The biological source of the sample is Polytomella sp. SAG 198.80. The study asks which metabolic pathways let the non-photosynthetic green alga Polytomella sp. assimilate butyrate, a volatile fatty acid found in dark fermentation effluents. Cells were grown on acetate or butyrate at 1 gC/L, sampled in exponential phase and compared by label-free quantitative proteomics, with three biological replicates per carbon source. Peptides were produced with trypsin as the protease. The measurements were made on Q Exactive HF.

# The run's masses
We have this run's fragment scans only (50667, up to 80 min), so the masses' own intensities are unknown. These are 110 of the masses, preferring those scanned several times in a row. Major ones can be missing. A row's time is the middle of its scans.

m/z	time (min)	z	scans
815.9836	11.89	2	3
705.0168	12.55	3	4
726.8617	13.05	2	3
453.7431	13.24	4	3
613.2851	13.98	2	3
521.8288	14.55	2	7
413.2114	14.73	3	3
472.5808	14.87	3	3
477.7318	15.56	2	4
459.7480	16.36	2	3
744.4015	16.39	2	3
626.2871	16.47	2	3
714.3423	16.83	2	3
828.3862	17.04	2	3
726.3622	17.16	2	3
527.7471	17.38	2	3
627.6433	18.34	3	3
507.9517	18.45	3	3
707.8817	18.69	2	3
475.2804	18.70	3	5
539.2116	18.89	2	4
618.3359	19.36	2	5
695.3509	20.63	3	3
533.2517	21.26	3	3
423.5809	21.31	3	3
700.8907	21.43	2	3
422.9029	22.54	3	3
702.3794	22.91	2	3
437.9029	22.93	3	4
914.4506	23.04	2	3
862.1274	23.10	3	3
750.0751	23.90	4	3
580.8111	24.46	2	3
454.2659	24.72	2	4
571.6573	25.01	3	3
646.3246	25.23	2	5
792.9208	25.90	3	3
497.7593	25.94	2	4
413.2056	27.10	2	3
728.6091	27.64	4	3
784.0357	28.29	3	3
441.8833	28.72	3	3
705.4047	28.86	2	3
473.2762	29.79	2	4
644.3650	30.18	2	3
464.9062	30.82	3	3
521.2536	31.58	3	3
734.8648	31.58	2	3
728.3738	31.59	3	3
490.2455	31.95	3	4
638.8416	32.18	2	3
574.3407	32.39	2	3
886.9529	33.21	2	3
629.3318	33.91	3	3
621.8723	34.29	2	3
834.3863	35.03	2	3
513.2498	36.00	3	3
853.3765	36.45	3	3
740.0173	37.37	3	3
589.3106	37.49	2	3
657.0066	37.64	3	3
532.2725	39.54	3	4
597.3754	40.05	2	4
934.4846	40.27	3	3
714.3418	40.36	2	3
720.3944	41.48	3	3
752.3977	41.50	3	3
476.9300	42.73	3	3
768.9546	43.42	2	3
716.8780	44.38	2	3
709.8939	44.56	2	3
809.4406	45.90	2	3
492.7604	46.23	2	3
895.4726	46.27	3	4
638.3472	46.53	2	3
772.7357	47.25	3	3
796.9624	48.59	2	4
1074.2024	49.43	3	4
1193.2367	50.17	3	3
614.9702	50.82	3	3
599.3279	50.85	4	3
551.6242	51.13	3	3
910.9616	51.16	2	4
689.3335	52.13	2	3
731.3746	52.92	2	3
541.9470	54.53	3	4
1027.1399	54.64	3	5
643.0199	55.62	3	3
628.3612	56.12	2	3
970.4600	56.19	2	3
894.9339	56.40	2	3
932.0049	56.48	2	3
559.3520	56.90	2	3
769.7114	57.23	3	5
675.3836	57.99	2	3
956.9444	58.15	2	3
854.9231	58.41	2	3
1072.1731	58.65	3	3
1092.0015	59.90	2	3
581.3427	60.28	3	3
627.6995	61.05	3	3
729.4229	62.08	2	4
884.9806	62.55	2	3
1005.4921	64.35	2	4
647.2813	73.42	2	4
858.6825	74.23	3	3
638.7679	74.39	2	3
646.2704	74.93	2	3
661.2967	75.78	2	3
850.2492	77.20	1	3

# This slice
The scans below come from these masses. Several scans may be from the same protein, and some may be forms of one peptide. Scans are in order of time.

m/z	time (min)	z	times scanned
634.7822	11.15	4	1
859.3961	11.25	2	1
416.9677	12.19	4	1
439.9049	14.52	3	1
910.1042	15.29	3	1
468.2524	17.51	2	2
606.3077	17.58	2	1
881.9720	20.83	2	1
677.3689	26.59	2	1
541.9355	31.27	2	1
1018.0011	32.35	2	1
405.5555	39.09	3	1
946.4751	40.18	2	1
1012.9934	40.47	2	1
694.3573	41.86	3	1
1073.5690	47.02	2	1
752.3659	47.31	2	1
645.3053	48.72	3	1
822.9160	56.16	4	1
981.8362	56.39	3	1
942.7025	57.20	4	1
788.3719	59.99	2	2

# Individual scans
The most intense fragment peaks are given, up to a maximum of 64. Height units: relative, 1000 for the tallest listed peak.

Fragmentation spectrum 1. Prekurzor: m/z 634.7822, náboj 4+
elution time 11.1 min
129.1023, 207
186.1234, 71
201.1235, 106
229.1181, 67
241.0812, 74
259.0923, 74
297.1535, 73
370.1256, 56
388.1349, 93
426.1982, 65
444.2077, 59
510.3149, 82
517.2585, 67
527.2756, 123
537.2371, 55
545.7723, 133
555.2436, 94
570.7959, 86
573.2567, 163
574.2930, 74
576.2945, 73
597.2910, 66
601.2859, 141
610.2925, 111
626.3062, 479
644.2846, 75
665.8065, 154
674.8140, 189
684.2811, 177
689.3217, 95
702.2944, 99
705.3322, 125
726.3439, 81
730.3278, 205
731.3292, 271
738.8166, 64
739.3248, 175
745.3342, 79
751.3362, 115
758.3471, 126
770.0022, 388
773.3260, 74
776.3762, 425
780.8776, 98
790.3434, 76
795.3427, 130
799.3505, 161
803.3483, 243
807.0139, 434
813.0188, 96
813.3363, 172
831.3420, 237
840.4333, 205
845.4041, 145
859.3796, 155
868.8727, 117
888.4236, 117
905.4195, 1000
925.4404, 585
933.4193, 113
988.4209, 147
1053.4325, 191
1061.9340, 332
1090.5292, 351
Candidates, best first:
1. VEGKEEEEEEEEGKEAEENSVK: very high, 99%
Peak identities: 905.42 -> y8+, 776.38 -> y7+, 770.00 -> y20+++, 1090.53 -> y10+, 1061.93 -> y18++, 129.10 -> y1-H2O+, 730.33 -> y13-H2O++, 1053.43 -> y18-NH3++, 674.81 -> y12++, 739.32 -> y13++, 859.38 -> y15-H2O++, 665.81 -> y12-H2O++, 988.42 -> y17-H2O++, 601.29 -> y11-H2O++, 545.77 -> y10++, 795.34 -> y14-NH3++, 705.33 -> y6+, 610.29 -> y11++, 201.12 -> a2+, 813.02 -> y21+++, 388.13 -> EEE internal, 259.09 -> EE internal, 241.08 -> EE-H2O internal, 576.29 -> y5+, 186.12 -> GK internal, 517.26 -> y9++, 229.12 -> b2+, 444.21 -> y8-H2O++, 370.13 -> EEE-H2O internal

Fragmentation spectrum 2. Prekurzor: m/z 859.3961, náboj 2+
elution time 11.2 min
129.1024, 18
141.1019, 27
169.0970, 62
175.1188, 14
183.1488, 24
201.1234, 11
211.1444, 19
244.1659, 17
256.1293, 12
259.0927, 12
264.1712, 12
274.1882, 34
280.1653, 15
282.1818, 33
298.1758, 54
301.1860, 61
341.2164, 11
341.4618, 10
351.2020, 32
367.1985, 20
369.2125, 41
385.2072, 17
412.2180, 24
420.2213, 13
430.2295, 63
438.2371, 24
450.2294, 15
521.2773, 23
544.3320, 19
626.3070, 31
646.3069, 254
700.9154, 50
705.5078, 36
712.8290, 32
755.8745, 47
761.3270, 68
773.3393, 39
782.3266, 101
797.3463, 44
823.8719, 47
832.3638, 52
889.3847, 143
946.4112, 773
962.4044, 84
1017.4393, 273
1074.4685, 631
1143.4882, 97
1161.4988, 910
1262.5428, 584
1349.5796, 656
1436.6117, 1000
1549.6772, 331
Candidates, best first:
1. APLSSTSGAGGADSEEGPK: very high, 99%
Peak identities: 1436.61 -> y16+, 1161.50 -> y13+, 946.41 -> y10+, 1349.58 -> y15+, 1074.47 -> y12+, 1262.54 -> y14+, 1549.68 -> y17+, 1017.44 -> y11+, 646.31 -> y6+, 889.38 -> y9+, 1143.49 -> y13-H2O+, 761.33 -> y7+, 430.23 -> y4+, 169.10 -> b2+, 301.19 -> y3+, 298.18 -> PLS internal, 832.36 -> y8+, 823.87 -> y18++, 369.21 -> b4+, 282.18 -> b3+, 351.20 -> b4-H2O+, 626.31 -> b7-H2O+, 141.10 -> a2+, 438.24 -> b5-H2O+, 183.15 -> PL-CO internal, 412.22 -> y4-H2O+, 211.14 -> PL internal, 129.10 -> y1-H2O+, 385.21 -> PLSS internal, 244.17 -> y2+, 280.17 -> PLS-H2O internal, 259.09 -> EE internal, 264.17 -> b3-H2O+, 201.12 -> LS internal, 341.22 -> a4+

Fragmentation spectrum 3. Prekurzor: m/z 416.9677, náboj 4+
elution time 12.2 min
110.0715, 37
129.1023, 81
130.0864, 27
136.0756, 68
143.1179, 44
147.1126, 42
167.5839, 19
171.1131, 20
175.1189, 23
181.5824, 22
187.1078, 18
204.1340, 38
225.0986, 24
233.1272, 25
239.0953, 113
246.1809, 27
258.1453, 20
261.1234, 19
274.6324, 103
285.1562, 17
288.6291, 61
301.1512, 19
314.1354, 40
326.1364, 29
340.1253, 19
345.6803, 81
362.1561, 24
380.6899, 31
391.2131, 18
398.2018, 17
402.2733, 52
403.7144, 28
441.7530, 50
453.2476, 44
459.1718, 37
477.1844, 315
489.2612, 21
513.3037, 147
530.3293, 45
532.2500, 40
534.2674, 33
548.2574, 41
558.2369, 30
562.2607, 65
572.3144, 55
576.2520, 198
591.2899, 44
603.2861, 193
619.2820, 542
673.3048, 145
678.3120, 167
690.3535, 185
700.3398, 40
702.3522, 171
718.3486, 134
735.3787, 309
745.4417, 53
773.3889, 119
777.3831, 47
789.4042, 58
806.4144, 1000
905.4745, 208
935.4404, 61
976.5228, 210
Candidates, best first:
1. HSHDVLAVAYRPDGK: very high, 99%
Peak identities: 806.41 -> y7+, 477.18 -> b4+, 735.38 -> y6+, 976.52 -> y9+, 905.47 -> y8+, 576.25 -> b5+, 718.35 -> y6-NH3+, 239.10 -> b4++, 129.10 -> y1-H2O+, 136.08 -> Imm-Y, 288.63 -> b5++, 572.31 -> y5+, 453.25 -> y8++, 143.12 -> AV-CO internal, 147.11 -> y1+, 548.26 -> a5+, 532.25 -> YRPD internal, 204.13 -> y2+, 110.07 -> Imm-H, 459.17 -> b4-H2O+, 380.69 -> b7++, 558.24 -> b5-H2O+, 403.71 -> y7++, 130.09 -> y1-NH3+, 362.16 -> b3+, 225.10 -> b2+, 181.58 -> b3++, 171.11 -> AV internal, 301.15 -> y3-H2O+, 340.13 -> SHD internal, 187.11 -> y2-NH3+, 398.20 -> y4-H2O+
Likely also present: FREEGVQGVVK, charge 3, m/z 416.56; its peaks: 246.18 -> y2+, 402.27 -> y4+, 530.33 -> y5+, 562.26 -> b4+, 619.28 -> b5+

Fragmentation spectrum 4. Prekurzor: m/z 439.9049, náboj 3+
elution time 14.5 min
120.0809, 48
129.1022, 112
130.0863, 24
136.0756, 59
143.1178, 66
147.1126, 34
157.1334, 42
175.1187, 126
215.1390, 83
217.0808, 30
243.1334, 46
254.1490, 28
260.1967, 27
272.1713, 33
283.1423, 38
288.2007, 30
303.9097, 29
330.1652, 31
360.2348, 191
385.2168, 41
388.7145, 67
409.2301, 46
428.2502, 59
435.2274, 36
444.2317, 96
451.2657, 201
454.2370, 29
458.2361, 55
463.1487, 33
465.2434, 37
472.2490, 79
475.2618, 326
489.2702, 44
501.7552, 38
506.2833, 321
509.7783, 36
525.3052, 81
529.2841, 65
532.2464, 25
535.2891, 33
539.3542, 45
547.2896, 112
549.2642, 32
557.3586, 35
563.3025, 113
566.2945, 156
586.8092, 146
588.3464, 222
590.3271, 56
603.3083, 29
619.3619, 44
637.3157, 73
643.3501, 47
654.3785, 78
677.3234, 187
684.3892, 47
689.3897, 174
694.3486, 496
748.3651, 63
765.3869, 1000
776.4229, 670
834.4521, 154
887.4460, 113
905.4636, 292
Candidates, best first:
1. EAVLESTIDGKR: very high, 99%
Peak identities: 776.42 -> y7+, 475.26 -> y4+, 905.46 -> y8+, 588.35 -> y5+, 360.23 -> y3+, 689.39 -> y6+, 175.12 -> y1+, 887.45 -> y8-H2O+, 444.23 -> y8-H2O++, 388.71 -> y7++, 458.24 -> y4-NH3+, 509.78 -> y9++, 330.17 -> LES internal

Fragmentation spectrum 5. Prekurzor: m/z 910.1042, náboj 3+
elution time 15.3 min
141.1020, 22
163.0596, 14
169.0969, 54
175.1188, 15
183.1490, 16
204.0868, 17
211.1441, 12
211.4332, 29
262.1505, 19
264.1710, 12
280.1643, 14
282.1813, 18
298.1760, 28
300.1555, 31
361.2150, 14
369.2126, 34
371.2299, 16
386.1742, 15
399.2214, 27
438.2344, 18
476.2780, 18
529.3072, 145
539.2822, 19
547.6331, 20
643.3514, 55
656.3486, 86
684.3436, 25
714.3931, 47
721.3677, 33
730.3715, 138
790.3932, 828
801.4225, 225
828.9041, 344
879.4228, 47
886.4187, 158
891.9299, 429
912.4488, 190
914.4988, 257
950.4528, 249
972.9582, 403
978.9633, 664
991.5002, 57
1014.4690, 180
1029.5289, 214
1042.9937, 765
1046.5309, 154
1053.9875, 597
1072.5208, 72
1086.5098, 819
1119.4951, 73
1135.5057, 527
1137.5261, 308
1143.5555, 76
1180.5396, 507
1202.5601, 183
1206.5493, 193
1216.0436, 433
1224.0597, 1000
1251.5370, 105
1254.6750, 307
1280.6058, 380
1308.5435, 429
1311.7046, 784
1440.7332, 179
Against scan 2, this peptide measures about 1010.51 Da heavier. The peaks in common include scan 2's b2+, b3+ and b4+. Moved by the same mass: that scan's y2+ to 1254.68 (y12+ here), y3+ to 1311.70 (y13+ here), y4+ to 1440.73 (y14+ here).
Candidates, best first:
1. APLSSTSGAGGADSEEGPKDLSANPAVSR: very high, 99%
Peak identities: 1224.06 -> y26++, 1086.51 -> y23++, 1311.70 -> y13+, 1042.99 -> y22++, 978.96 -> y20++, 1180.54 -> y25++, 1280.61 -> y27++, 828.90 -> y16++, 1254.68 -> y12+, 914.50 -> y9+, 950.45 -> y19++, 801.42 -> y8+, 1029.53 -> y10+, 1014.47 -> y21++, 1440.73 -> y14+, 886.42 -> b11+, 529.31 -> y5+, 656.35 -> y13++, 643.35 -> y6+, 169.10 -> b2+, 714.39 -> y7+, 369.21 -> b4+, 298.18 -> PLS internal, 141.10 -> a2+, 539.28 -> b6-H2O+, 262.15 -> y2+, 438.23 -> b5-H2O+, 282.18 -> b3+, 183.15 -> PL-CO internal, 175.12 -> y1+, 280.16 -> PLS-H2O internal, 361.22 -> y3+, 211.14 -> PL internal, 264.17 -> b3-H2O+

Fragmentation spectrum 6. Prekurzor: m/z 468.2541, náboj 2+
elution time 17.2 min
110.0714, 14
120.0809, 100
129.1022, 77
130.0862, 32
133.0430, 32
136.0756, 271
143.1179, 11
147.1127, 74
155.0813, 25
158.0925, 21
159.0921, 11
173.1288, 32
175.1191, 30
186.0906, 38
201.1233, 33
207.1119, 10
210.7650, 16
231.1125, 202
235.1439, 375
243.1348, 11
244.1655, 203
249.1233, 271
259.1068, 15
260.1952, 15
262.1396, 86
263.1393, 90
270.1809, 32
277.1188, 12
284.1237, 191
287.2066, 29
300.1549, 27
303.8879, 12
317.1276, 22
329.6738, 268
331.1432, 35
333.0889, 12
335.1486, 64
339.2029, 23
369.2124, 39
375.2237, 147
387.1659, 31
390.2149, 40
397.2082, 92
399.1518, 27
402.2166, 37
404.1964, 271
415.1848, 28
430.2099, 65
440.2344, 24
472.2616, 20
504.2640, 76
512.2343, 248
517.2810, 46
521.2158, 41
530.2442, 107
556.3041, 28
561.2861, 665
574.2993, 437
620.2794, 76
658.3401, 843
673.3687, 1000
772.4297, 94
Candidates, best first:
1. YVVGIC(cam)PK: very high, 99%
Peak identities: 673.37 -> y6+, 574.30 -> y5+, 235.14 -> a2+, 136.08 -> Imm-Y, 404.20 -> y3+, 244.17 -> y2+, 772.43 -> y7+, 263.14 -> b2+, 129.10 -> y1-H2O+, 147.11 -> y1+, 430.21 -> VGIC(cam) internal, 517.28 -> y4+, 331.14 -> GIC(cam) internal, 270.18 -> VGI internal, 133.04 -> Imm-C(cam), 130.09 -> y1-NH3+, 387.17 -> y3-NH3+

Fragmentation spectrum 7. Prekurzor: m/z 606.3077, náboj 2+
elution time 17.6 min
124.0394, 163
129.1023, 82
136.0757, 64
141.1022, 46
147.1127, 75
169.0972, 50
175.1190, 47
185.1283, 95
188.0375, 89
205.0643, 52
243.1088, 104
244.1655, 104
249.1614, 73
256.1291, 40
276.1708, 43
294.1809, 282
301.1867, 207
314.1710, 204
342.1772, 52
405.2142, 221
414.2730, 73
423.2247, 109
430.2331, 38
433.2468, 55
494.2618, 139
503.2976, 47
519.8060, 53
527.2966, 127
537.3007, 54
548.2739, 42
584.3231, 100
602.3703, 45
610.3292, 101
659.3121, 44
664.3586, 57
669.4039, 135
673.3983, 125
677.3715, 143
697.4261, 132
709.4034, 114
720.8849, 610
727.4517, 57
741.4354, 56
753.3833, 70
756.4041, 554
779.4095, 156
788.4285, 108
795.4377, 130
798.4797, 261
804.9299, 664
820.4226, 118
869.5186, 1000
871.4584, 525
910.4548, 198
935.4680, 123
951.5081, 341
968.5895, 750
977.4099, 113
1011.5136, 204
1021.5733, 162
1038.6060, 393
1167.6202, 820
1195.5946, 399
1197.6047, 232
Candidates, best first:
1. YIDM(ox)AVNTLR: high, 90%
Peak identities: 673.40 -> y6+, 935.47 -> y8+, 820.42 -> y7+, 249.16 -> a2+, 136.08 -> Imm-Y, 175.12 -> y1+, 503.30 -> y4+, 602.37 -> y5+
Likely also present: GM(ox)PASWEANRPSVIGPK, charge 3, m/z 604.97; its peaks: 147.11 -> y1+, 205.06 -> b2+, 244.17 -> y2+, 301.19 -> y3+, 414.27 -> y4+, 697.43 -> y7+, 1038.61 -> y10+

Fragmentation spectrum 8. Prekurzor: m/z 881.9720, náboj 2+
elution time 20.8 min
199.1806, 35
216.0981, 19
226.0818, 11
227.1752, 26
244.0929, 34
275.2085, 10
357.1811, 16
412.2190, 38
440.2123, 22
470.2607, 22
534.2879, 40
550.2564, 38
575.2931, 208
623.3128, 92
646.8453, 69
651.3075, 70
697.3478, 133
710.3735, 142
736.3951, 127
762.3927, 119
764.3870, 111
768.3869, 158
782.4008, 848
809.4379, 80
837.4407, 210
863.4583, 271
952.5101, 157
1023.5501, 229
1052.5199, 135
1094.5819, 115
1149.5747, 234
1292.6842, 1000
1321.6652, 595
Candidates, best first: no confident match

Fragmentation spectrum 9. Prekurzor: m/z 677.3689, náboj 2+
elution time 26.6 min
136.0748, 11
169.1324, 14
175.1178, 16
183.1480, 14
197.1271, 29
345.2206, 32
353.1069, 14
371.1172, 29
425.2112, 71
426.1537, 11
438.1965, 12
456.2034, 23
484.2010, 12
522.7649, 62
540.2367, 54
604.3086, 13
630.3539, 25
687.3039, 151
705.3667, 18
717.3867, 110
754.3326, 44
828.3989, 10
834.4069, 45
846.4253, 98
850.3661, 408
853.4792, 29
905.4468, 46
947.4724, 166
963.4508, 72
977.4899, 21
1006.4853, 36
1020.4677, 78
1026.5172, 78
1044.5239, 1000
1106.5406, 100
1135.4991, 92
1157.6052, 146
Candidates, best first:
1. VPIPTESGLDAVR: very high, 99%
Peak identities: 1044.52 -> y10+, 947.47 -> y9+, 1157.61 -> y11+, 717.39 -> y7+, 846.43 -> y8+, 1026.52 -> y10-H2O+, 522.76 -> y10++, 345.22 -> y3+, 197.13 -> b2+, 630.35 -> y6+, 175.12 -> y1+, 169.13 -> a2+
Likely also present: TFTTAETMLNAR, charge 2, m/z 678.33; its peaks: 705.37 -> y6+, 834.41 -> y7+, 905.45 -> y8+, 1006.49 -> y9+

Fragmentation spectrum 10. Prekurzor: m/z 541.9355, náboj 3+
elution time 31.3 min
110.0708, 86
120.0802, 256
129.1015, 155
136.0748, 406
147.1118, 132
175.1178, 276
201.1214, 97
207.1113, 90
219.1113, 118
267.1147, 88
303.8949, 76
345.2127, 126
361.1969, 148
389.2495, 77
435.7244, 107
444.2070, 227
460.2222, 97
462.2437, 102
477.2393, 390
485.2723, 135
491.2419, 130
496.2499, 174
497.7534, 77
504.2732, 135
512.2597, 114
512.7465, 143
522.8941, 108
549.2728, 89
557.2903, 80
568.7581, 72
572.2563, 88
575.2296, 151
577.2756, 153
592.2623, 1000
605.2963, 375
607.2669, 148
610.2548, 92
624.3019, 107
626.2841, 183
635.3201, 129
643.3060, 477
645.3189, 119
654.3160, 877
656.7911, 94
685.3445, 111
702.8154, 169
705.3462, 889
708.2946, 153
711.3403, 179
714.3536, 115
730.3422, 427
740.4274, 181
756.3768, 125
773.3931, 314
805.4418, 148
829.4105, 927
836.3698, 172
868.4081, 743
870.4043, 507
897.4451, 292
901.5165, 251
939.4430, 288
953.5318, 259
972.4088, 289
Candidates, best first:
1. LSDQLQAYIDNTSR: very high, 99%
Peak identities: 592.26 -> y5+, 705.35 -> y6+, 868.41 -> y7+, 136.07 -> Imm-Y, 477.24 -> y4+, 939.44 -> y8+, 175.12 -> y1+, 444.21 -> b4+, 756.38 -> b7+, 685.34 -> b6+, 201.12 -> b2+, 557.29 -> b5+

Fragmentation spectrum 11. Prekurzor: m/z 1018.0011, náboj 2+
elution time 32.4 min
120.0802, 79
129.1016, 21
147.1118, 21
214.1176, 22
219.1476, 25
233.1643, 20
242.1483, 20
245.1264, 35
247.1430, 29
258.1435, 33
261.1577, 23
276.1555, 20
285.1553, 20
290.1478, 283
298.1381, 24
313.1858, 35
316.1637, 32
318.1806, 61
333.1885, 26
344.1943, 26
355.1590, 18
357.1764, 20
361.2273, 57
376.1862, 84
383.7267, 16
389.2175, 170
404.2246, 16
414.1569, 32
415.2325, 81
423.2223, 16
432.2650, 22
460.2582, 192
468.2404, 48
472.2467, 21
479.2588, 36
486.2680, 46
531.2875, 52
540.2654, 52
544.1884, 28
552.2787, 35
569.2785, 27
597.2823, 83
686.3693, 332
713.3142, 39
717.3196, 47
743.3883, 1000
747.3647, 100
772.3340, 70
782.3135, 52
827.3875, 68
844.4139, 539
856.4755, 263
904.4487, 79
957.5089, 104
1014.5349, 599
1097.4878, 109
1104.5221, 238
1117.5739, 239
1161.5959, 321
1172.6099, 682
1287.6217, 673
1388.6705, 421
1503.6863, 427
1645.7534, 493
Candidates, best first:
1. AAFVAADTN(deam)GTGTIGPEALEK picked at isotope +1: high, 90%
Peak identities: 743.39 -> y7+, 1172.61 -> y12+, 1287.62 -> y13+, 1014.53 -> y10+, 1645.75 -> b18+, 1503.69 -> y15+, 1388.67 -> y14+, 686.37 -> y6+, 290.15 -> b3+, 856.48 -> y8+, 460.26 -> b5+, 389.22 -> b4+, 957.51 -> y9+, 747.36 -> b8+, 120.08 -> Imm-F, 318.18 -> AFV internal, 531.29 -> b6+, 540.27 -> PEALE internal, 258.14 -> y2-H2O+, 247.14 -> FV internal, 219.15 -> FV-CO internal, 298.14 -> PEA internal, 147.11 -> y1+, 129.10 -> y1-H2O+, 357.18 -> VAAD internal, 242.15 -> VAA internal, 276.16 -> y2+, 355.16 -> GPEA internal

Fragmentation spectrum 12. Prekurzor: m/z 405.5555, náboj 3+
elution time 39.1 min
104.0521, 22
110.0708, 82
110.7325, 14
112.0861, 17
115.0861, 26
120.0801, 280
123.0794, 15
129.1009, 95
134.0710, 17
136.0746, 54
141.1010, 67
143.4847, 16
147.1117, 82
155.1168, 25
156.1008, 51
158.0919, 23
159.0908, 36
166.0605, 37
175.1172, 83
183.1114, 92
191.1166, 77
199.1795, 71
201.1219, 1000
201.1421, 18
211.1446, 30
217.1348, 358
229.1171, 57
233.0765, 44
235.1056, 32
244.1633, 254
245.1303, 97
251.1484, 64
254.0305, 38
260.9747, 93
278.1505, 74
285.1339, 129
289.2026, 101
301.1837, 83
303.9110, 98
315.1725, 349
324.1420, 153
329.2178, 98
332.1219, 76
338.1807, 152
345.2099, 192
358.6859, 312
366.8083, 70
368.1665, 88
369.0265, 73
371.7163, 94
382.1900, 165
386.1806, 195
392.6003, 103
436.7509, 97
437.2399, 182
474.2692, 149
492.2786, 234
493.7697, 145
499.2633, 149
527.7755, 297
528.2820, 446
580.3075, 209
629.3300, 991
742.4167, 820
Candidates, best first:
1. DLLMIHFTPK: very high, 99%
Peak identities: 201.12 -> a2+, 629.33 -> y5+, 742.42 -> y6+, 217.13 -> LM-CO internal, 315.17 -> y5++, 120.08 -> Imm-F, 244.16 -> y2+, 492.28 -> y4+, 386.18 -> HFT internal, 345.21 -> y3+, 437.24 -> y7++, 382.19 -> MIH internal, 499.26 -> IHFT internal, 474.27 -> y4-H2O+, 493.77 -> y8++, 285.13 -> HF internal, 245.13 -> LM internal, 129.10 -> y1-H2O+, 371.72 -> y6++, 368.17 -> HFT-H2O internal, 147.11 -> y1+, 110.07 -> Imm-H, 251.15 -> IH internal, 229.12 -> b2+, 104.05 -> Imm-M

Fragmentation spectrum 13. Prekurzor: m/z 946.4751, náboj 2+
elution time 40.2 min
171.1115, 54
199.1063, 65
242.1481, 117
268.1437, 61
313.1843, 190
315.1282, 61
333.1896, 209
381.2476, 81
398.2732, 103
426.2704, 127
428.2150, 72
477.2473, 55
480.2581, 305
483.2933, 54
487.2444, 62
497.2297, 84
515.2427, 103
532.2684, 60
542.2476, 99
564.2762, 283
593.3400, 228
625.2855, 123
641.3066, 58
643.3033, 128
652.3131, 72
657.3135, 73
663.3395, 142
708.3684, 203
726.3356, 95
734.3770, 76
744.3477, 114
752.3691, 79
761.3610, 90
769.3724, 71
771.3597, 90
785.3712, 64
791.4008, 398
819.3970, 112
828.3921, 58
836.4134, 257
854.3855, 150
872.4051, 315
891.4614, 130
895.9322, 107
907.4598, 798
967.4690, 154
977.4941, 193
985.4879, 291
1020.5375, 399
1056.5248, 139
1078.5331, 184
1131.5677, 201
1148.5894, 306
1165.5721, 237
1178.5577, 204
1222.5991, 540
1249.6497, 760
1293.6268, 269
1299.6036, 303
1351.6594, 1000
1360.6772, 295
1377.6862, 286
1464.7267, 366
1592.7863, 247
Candidates, best first:
1. TPTSQQTQIAQDIFWK: high, 95%
Peak identities: 907.46 -> y7+, 1249.65 -> y10+, 1020.54 -> y8+, 872.41 -> b8+, 480.26 -> y3+, 1299.60 -> b12+, 1360.68 -> y11-NH3+, 985.49 -> b9+, 1592.79 -> y13+, 593.34 -> y4+, 333.19 -> y2+, 708.37 -> y5+, 1131.57 -> y9-NH3+, 313.18 -> QIA internal, 967.47 -> b9-H2O+, 1056.52 -> b10+, 643.30 -> b6+, 625.29 -> b6-H2O+, 242.15 -> QI internal, 744.35 -> b7+, 819.40 -> y6-NH3+, 515.24 -> b5+, 726.34 -> b7-H2O+, 497.23 -> b5-H2O+, 199.11 -> b2+, 487.24 -> a5+, 315.13 -> AQD internal, 171.11 -> a2+

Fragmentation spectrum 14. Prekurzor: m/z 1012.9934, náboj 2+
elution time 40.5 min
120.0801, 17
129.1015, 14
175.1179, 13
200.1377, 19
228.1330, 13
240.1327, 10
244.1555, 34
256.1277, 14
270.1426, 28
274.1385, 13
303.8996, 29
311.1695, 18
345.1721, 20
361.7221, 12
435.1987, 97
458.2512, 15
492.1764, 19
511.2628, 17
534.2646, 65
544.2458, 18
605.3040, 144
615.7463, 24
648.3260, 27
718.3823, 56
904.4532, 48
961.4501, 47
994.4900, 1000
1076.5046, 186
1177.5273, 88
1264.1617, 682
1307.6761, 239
Candidates, best first:
1. ISSVAFNQTGDWIAVGC(cam)AK picked at isotope +1: moderate, 70%
2. ISSVAFN(deam)QTGDWIAVGC(cam)AK: very low, 15%
A deamidated peptide is hard to tell from a heavier isotope of the unmodified one.
Peak identities for the leading candidate: 1076.50 -> y10+, 605.30 -> y6+, 435.20 -> y4+, 534.26 -> y5+, 718.38 -> y7+, 904.45 -> y8+, 270.14 -> b3-H2O+, 345.17 -> SSVA internal, 200.14 -> y2-H2O+, 120.08 -> Imm-F, 458.25 -> b5+, 129.10 -> y1-H2O+, 256.13 -> SSV-H2O internal, 274.14 -> SSV internal, 228.13 -> AVG internal

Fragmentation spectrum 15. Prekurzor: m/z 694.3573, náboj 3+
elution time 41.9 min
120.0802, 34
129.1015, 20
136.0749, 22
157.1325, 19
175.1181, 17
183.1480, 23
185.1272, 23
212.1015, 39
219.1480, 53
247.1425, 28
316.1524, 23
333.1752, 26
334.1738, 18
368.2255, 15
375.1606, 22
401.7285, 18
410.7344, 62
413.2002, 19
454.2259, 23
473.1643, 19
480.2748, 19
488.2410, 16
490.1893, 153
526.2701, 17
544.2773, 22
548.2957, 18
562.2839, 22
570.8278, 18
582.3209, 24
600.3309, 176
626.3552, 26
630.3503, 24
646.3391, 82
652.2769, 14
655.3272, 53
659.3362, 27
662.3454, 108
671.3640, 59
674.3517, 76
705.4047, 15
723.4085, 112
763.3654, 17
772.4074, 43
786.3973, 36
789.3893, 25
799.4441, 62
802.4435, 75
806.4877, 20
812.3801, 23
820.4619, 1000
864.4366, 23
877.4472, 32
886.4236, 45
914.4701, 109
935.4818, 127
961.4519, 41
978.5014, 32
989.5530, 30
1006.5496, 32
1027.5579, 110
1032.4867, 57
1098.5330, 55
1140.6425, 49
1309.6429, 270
Candidates, best first:
1. VFSLDPIPNYDPPTLAGHK: very high, 99%
Peak identities: 820.46 -> y8+, 1309.64 -> y12+, 490.19 -> PNYD internal, 935.48 -> y9+, 723.41 -> y7+, 802.44 -> y8-H2O+, 410.73 -> y8++, 655.33 -> y12++, 219.15 -> a2+, 212.10 -> PN internal, 120.08 -> Imm-F, 247.14 -> b2+, 659.34 -> b6+, 626.36 -> y6+, 185.13 -> LA internal, 562.28 -> b5+, 544.28 -> b5-H2O+, 375.16 -> PNY internal, 136.07 -> Imm-Y, 129.10 -> y1-H2O+, 413.20 -> SLDP internal, 157.13 -> LA-CO internal, 480.27 -> PPTLA internal, 334.17 -> b3+, 401.73 -> y8-H2O++, 705.40 -> y7-H2O+

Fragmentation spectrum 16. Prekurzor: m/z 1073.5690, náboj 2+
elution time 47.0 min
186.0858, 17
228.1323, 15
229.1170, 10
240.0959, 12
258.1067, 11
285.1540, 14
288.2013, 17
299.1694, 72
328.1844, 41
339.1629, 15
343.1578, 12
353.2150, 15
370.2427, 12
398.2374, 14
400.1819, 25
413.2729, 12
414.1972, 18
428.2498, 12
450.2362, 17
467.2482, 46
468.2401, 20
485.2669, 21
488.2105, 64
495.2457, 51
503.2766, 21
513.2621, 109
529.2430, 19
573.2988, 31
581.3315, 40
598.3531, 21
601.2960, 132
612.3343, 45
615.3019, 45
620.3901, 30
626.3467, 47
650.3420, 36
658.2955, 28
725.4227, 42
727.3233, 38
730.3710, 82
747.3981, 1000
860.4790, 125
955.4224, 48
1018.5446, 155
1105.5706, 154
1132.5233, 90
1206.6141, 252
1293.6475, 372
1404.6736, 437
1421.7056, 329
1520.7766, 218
Candidates, best first:
1. IGQVDLVQSTSSALPFENLK: very high, 99%
Peak identities: 747.40 -> y6+, 1404.67 -> y13-NH3+, 1293.65 -> y12+, 1421.71 -> y13+, 1206.61 -> y11+, 1520.78 -> y14+, 1018.54 -> y9+, 1105.57 -> y10+, 860.48 -> y7+, 513.26 -> b5+, 730.37 -> y6-NH3+, 299.17 -> b3+, 488.21 -> PFEN internal, 495.25 -> b5-H2O+, 626.35 -> b6+, 725.42 -> b7+, 328.18 -> VDL internal, 650.34 -> y5+, 598.35 -> a6+, 503.28 -> y4+, 485.27 -> y4-H2O+, 186.09 -> GQ internal, 228.13 -> QV internal, 285.15 -> GQV internal, 398.24 -> b4+, 370.24 -> a4+, 343.16 -> QVD internal, 229.12 -> DL internal

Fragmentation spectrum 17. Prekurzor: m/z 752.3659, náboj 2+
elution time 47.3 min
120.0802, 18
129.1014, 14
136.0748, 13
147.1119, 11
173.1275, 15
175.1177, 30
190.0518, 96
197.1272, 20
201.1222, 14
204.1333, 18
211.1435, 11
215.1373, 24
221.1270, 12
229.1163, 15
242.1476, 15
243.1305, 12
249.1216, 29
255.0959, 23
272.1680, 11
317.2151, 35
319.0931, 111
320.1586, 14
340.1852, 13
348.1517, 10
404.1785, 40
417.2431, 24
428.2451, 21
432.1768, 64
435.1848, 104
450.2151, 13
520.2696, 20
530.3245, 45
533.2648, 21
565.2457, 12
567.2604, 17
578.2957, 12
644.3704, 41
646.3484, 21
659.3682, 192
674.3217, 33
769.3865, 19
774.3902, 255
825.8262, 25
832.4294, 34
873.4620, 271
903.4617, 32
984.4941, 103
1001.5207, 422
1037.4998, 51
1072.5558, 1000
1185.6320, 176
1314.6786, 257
Candidates, best first:
1. (ac)-M(ox)EIAQVDEIIER: very high, 99%
Peak identities: 1072.56 -> y9+, 1001.52 -> y8+, 873.46 -> y7+, 1314.68 -> y11+, 774.39 -> y6+, 659.37 -> y5+, 1185.63 -> y10+, 319.09 -> b2+, 984.49 -> y8-NH3+, 190.05 -> b1+, 432.18 -> b3+, 530.32 -> y4+, 404.18 -> a3+, 175.12 -> y1+, 417.24 -> y3+, 215.14 -> EI-CO internal, 255.10 -> b2-CH4SO+, 243.13 -> EI internal

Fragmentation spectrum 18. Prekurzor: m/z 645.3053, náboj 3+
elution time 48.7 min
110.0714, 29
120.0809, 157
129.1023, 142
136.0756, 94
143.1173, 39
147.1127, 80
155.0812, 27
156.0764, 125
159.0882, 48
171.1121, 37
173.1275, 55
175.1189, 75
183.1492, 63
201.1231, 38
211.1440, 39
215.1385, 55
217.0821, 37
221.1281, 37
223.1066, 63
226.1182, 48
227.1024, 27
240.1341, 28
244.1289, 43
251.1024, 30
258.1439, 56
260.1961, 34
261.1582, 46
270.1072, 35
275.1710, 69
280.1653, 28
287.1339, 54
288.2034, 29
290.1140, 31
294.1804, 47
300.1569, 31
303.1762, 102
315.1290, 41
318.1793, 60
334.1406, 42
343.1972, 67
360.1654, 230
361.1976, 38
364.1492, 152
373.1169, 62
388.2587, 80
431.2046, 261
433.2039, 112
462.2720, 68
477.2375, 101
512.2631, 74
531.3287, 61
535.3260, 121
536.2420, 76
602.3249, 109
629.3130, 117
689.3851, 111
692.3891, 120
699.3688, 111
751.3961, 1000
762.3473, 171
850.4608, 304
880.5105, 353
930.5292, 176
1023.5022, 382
Candidates, best first:
1. GVSYTFGPDC(cam)VSEFLQK: high, 90%
Peak identities: 751.40 -> y6+, 850.46 -> y7+, 120.08 -> Imm-F, 364.15 -> SEF internal, 129.10 -> a2+, 535.33 -> y4+, 477.24 -> SEFL internal, 136.08 -> Imm-Y, 147.11 -> y1+, 388.26 -> y3+, 275.17 -> y2+, 373.12 -> PDC(cam) internal, 258.14 -> y2-NH3+, 226.12 -> b3-H2O+, 244.13 -> b3+, 270.11 -> GPD internal

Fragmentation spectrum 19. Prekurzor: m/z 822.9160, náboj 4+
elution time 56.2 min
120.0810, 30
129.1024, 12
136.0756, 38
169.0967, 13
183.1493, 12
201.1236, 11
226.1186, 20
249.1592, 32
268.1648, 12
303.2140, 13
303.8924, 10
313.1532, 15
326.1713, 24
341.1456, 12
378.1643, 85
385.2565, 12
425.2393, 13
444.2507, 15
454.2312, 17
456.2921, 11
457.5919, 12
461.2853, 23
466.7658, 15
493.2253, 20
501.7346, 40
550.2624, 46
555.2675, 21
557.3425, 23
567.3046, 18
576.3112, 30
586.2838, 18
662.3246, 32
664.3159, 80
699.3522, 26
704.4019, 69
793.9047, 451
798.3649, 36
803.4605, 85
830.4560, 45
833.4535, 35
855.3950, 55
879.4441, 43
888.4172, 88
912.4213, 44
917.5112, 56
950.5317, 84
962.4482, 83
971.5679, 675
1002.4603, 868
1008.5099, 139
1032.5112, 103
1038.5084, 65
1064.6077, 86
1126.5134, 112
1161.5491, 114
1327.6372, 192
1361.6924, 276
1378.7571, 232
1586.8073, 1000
Candidates, best first:
1. FGDSVRPENPIDVYIPQSLEDLEVDWKK: high, 90%
Peak identities: 1586.81 -> y13+, 1002.46 -> b9+, 793.90 -> y13++, 1361.69 -> y11+, 1327.64 -> b12+, 888.42 -> b8+, 378.16 -> DVY internal, 664.32 -> b12++, 917.51 -> y7+, 550.26 -> b10++, 501.73 -> b9++, 136.08 -> Imm-Y, 662.32 -> b6+, 120.08 -> Imm-F, 576.31 -> y4+, 326.17 -> PID internal, 461.29 -> y3+, 226.12 -> PQ internal, 493.23 -> b9-NH3++, 567.30 -> y14+++, 454.23 -> ENPI internal, 425.24 -> PIDV internal, 129.10 -> y1-H2O+, 341.15 -> PEN internal, 201.12 -> SL internal

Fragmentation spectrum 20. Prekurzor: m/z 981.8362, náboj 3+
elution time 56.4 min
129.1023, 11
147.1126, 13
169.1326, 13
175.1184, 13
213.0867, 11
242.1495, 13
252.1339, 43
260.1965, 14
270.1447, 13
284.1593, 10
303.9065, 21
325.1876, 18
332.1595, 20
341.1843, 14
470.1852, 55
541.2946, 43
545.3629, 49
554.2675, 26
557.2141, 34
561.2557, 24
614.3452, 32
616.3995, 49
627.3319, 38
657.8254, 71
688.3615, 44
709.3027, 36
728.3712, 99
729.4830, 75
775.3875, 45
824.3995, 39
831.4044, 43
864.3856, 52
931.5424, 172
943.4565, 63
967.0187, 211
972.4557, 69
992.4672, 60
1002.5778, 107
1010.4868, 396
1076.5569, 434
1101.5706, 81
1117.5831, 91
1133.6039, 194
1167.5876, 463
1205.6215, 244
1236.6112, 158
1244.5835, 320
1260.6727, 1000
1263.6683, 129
Candidates, best first:
1. AYPVSGLSPDAADPATAVGSNASDLATALLK: high, 90%
Peak identities: 1260.67 -> y13+, 1244.58 -> b13+, 931.54 -> y9+, 1002.58 -> y10+, 729.48 -> y7+, 470.19 -> PDAAD internal, 616.40 -> y6+, 545.36 -> y5+, 775.39 -> b8+, 688.36 -> b7+, 252.13 -> PAT-H2O internal, 541.29 -> PVSGLS internal, 332.16 -> b3+, 260.20 -> y2+, 270.14 -> PAT internal, 147.11 -> y1+, 129.10 -> y1-H2O+, 213.09 -> PD internal, 284.16 -> PVS internal

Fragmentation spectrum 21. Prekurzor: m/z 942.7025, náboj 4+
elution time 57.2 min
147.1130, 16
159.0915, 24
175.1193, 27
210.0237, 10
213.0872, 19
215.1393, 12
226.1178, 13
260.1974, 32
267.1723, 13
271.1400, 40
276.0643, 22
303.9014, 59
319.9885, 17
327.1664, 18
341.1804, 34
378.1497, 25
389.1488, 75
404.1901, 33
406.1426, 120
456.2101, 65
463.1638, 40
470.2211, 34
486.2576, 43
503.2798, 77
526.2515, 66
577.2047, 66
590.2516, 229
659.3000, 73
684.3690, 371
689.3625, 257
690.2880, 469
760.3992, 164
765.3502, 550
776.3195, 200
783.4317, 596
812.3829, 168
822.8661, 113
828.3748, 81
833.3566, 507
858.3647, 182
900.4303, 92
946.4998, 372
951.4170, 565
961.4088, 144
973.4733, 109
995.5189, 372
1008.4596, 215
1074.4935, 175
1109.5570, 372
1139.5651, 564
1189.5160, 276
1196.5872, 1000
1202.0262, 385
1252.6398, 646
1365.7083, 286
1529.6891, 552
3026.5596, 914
Candidates, best first:
1. ITRPTDVPDSGLLC(cam)DLLWADPDKDIQGWGENDR: very high, 99%
Peak identities: 1252.64 -> b12+, 783.43 -> b7+, 951.42 -> y16++, 1139.57 -> b11+, 1529.69 -> y13+, 765.35 -> y13++, 833.36 -> y7+, 1202.03 -> y20++, 995.52 -> b9+, 684.37 -> b6+, 1189.52 -> y10+, 590.25 -> y5+, 776.32 -> y6+, 1074.49 -> y9+, 812.38 -> b15-NH3++, 961.41 -> y8+, 822.87 -> y14++, 389.15 -> LC(cam)D internal, 659.30 -> y11++, 456.21 -> DPDK internal, 470.22 -> PDSGL internal, 341.18 -> PDK internal, 404.19 -> y3+, 175.12 -> y1+, 159.09 -> Imm-W, 276.06 -> C(cam)D internal, 213.09 -> PD internal, 215.14 -> b2+

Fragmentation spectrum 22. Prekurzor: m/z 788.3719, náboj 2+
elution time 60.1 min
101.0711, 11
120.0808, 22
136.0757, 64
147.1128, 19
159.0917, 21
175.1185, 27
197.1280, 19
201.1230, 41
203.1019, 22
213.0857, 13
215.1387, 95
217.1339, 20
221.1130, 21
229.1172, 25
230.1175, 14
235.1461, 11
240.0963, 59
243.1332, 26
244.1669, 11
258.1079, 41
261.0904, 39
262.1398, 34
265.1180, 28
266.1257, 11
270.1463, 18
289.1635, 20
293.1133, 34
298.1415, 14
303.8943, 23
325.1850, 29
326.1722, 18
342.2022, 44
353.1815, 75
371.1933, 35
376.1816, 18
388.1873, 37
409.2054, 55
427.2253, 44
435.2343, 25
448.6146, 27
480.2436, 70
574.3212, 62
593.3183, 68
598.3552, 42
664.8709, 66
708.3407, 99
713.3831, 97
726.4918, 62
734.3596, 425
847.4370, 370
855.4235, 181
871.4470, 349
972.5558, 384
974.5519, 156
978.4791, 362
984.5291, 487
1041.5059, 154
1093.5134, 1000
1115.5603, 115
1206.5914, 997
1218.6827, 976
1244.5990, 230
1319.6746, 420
Candidates, best first:
1. EIYEWFDIAFDK: high, 90%
Peak identities: 855.42 -> y7+, 1041.51 -> y8+, 215.14 -> a2+, 480.24 -> y4+, 136.08 -> Imm-Y, 409.21 -> y3+, 388.19 -> b3-H2O+, 262.14 -> y2+, 243.13 -> b2+, 120.08 -> Imm-F, 159.09 -> Imm-W, 147.11 -> y1+

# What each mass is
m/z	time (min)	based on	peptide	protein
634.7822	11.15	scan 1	VEGKEEEEEEEEGKEAEENSVK	Anaphase-promoting complex subunit 4 WD40 domain-containing protein (A0A7S0V747)
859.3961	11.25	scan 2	APLSSTSGAGGADSEEGPK	Small ribosomal subunit protein uS10 domain-containing protein (A0A7S0V288)
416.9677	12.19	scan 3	HSHDVLAVAYRPDGK	Anaphase-promoting complex subunit 4 WD40 domain-containing protein (A0A7S0V747)
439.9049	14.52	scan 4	EAVLESTIDGKR	Anaphase-promoting complex subunit 4 WD40 domain-containing protein (A0A7S0V747)
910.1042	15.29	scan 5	APLSSTSGAGGADSEEGPKDLSANPAVSR	Small ribosomal subunit protein uS10 domain-containing protein (A0A7S0V288)
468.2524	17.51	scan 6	YVVGIC(cam)PK	methionine--tRNA ligase (A0A7S0UYL9)
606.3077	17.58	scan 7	YIDM(ox)AVNTLR	Small ribosomal subunit protein uS10 domain-containing protein (A0A7S0V288)
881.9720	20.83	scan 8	unassigned	-
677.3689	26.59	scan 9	VPIPTESGLDAVR	methionine--tRNA ligase (A0A7S0UYL9)
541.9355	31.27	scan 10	LSDQLQAYIDNTSR	methionine--tRNA ligase (A0A7S0UYL9)
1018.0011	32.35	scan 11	AAFVAADTN(deam)GTGTIGPEALEK picked at isotope +1	EF-hand domain-containing protein (A0A7S0YM00)
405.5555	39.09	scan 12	DLLMIHFTPK	Small ribosomal subunit protein uS10 domain-containing protein (A0A7S0V288)
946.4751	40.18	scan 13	TPTSQQTQIAQDIFWK	methionine--tRNA ligase (A0A7S0UYL9)
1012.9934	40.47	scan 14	ISSVAFNQTGDWIAVGC(cam)AK picked at isotope +1 (uncertain)	Anaphase-promoting complex subunit 4 WD40 domain-containing protein (A0A7S0V747)
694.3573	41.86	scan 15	VFSLDPIPNYDPPTLAGHK	Anaphase-promoting complex subunit 4 WD40 domain-containing protein (A0A7S0V747)
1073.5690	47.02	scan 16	IGQVDLVQSTSSALPFENLK	Anaphase-promoting complex subunit 4 WD40 domain-containing protein (A0A7S0V747)
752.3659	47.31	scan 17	(ac)-M(ox)EIAQVDEIIER	Serine/threonine-protein phosphatase (A0A7S0VX43)
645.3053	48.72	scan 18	GVSYTFGPDC(cam)VSEFLQK	Serine/threonine-protein phosphatase (A0A7S0VX43)
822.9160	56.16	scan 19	FGDSVRPENPIDVYIPQSLEDLEVDWKK	Small ribosomal subunit protein uS10 domain-containing protein (A0A7S0V288)
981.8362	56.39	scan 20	AYPVSGLSPDAADPATAVGSNASDLATALLK	Small ribosomal subunit protein uS10 domain-containing protein (A0A7S0V288)
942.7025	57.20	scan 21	ITRPTDVPDSGLLC(cam)DLLWADPDKDIQGWGENDR	Serine/threonine-protein phosphatase (A0A7S0VX43)
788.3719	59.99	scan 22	EIYEWFDIAFDK	methionine--tRNA ligase (A0A7S0UYL9)

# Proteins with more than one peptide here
- Scans 1, 3, 4, 14, 15 and 16: 6 peptides of Anaphase-promoting complex subunit 4 WD40 domain-containing protein (PPAR00522_LOCUS13987, A0A7S0V747, Polytomella parva). These scans cover residues 33-52, 166-184, 278-299, 391-409, 609-623 and 641-652 of its 881 residues.
- Scans 2, 5, 7, 12, 19 and 20: 6 peptides of Small ribosomal subunit protein uS10 domain-containing protein (PPAR00522_LOCUS13514, A0A7S0V288, Polytomella parva). These scans cover residues 136-155, 165-192, 368-398 and 410-438 of its 558 residues.
- Scans 6, 9, 10, 13 and 22: 5 peptides of methionine--tRNA ligase (PPAR00522_LOCUS8870, A0A7S0UYL9, Polytomella parva). These scans cover residues 124-135, 139-154, 182-189, 239-252 and 451-463 of its 530 residues.
- Scans 17, 18 and 21: 3 peptides of Serine/threonine-protein phosphatase (PPAR00522_LOCUS22106, A0A7S0VX43, Polytomella parva). These scans cover residues 1-12 and 186-235 of its 304 residues.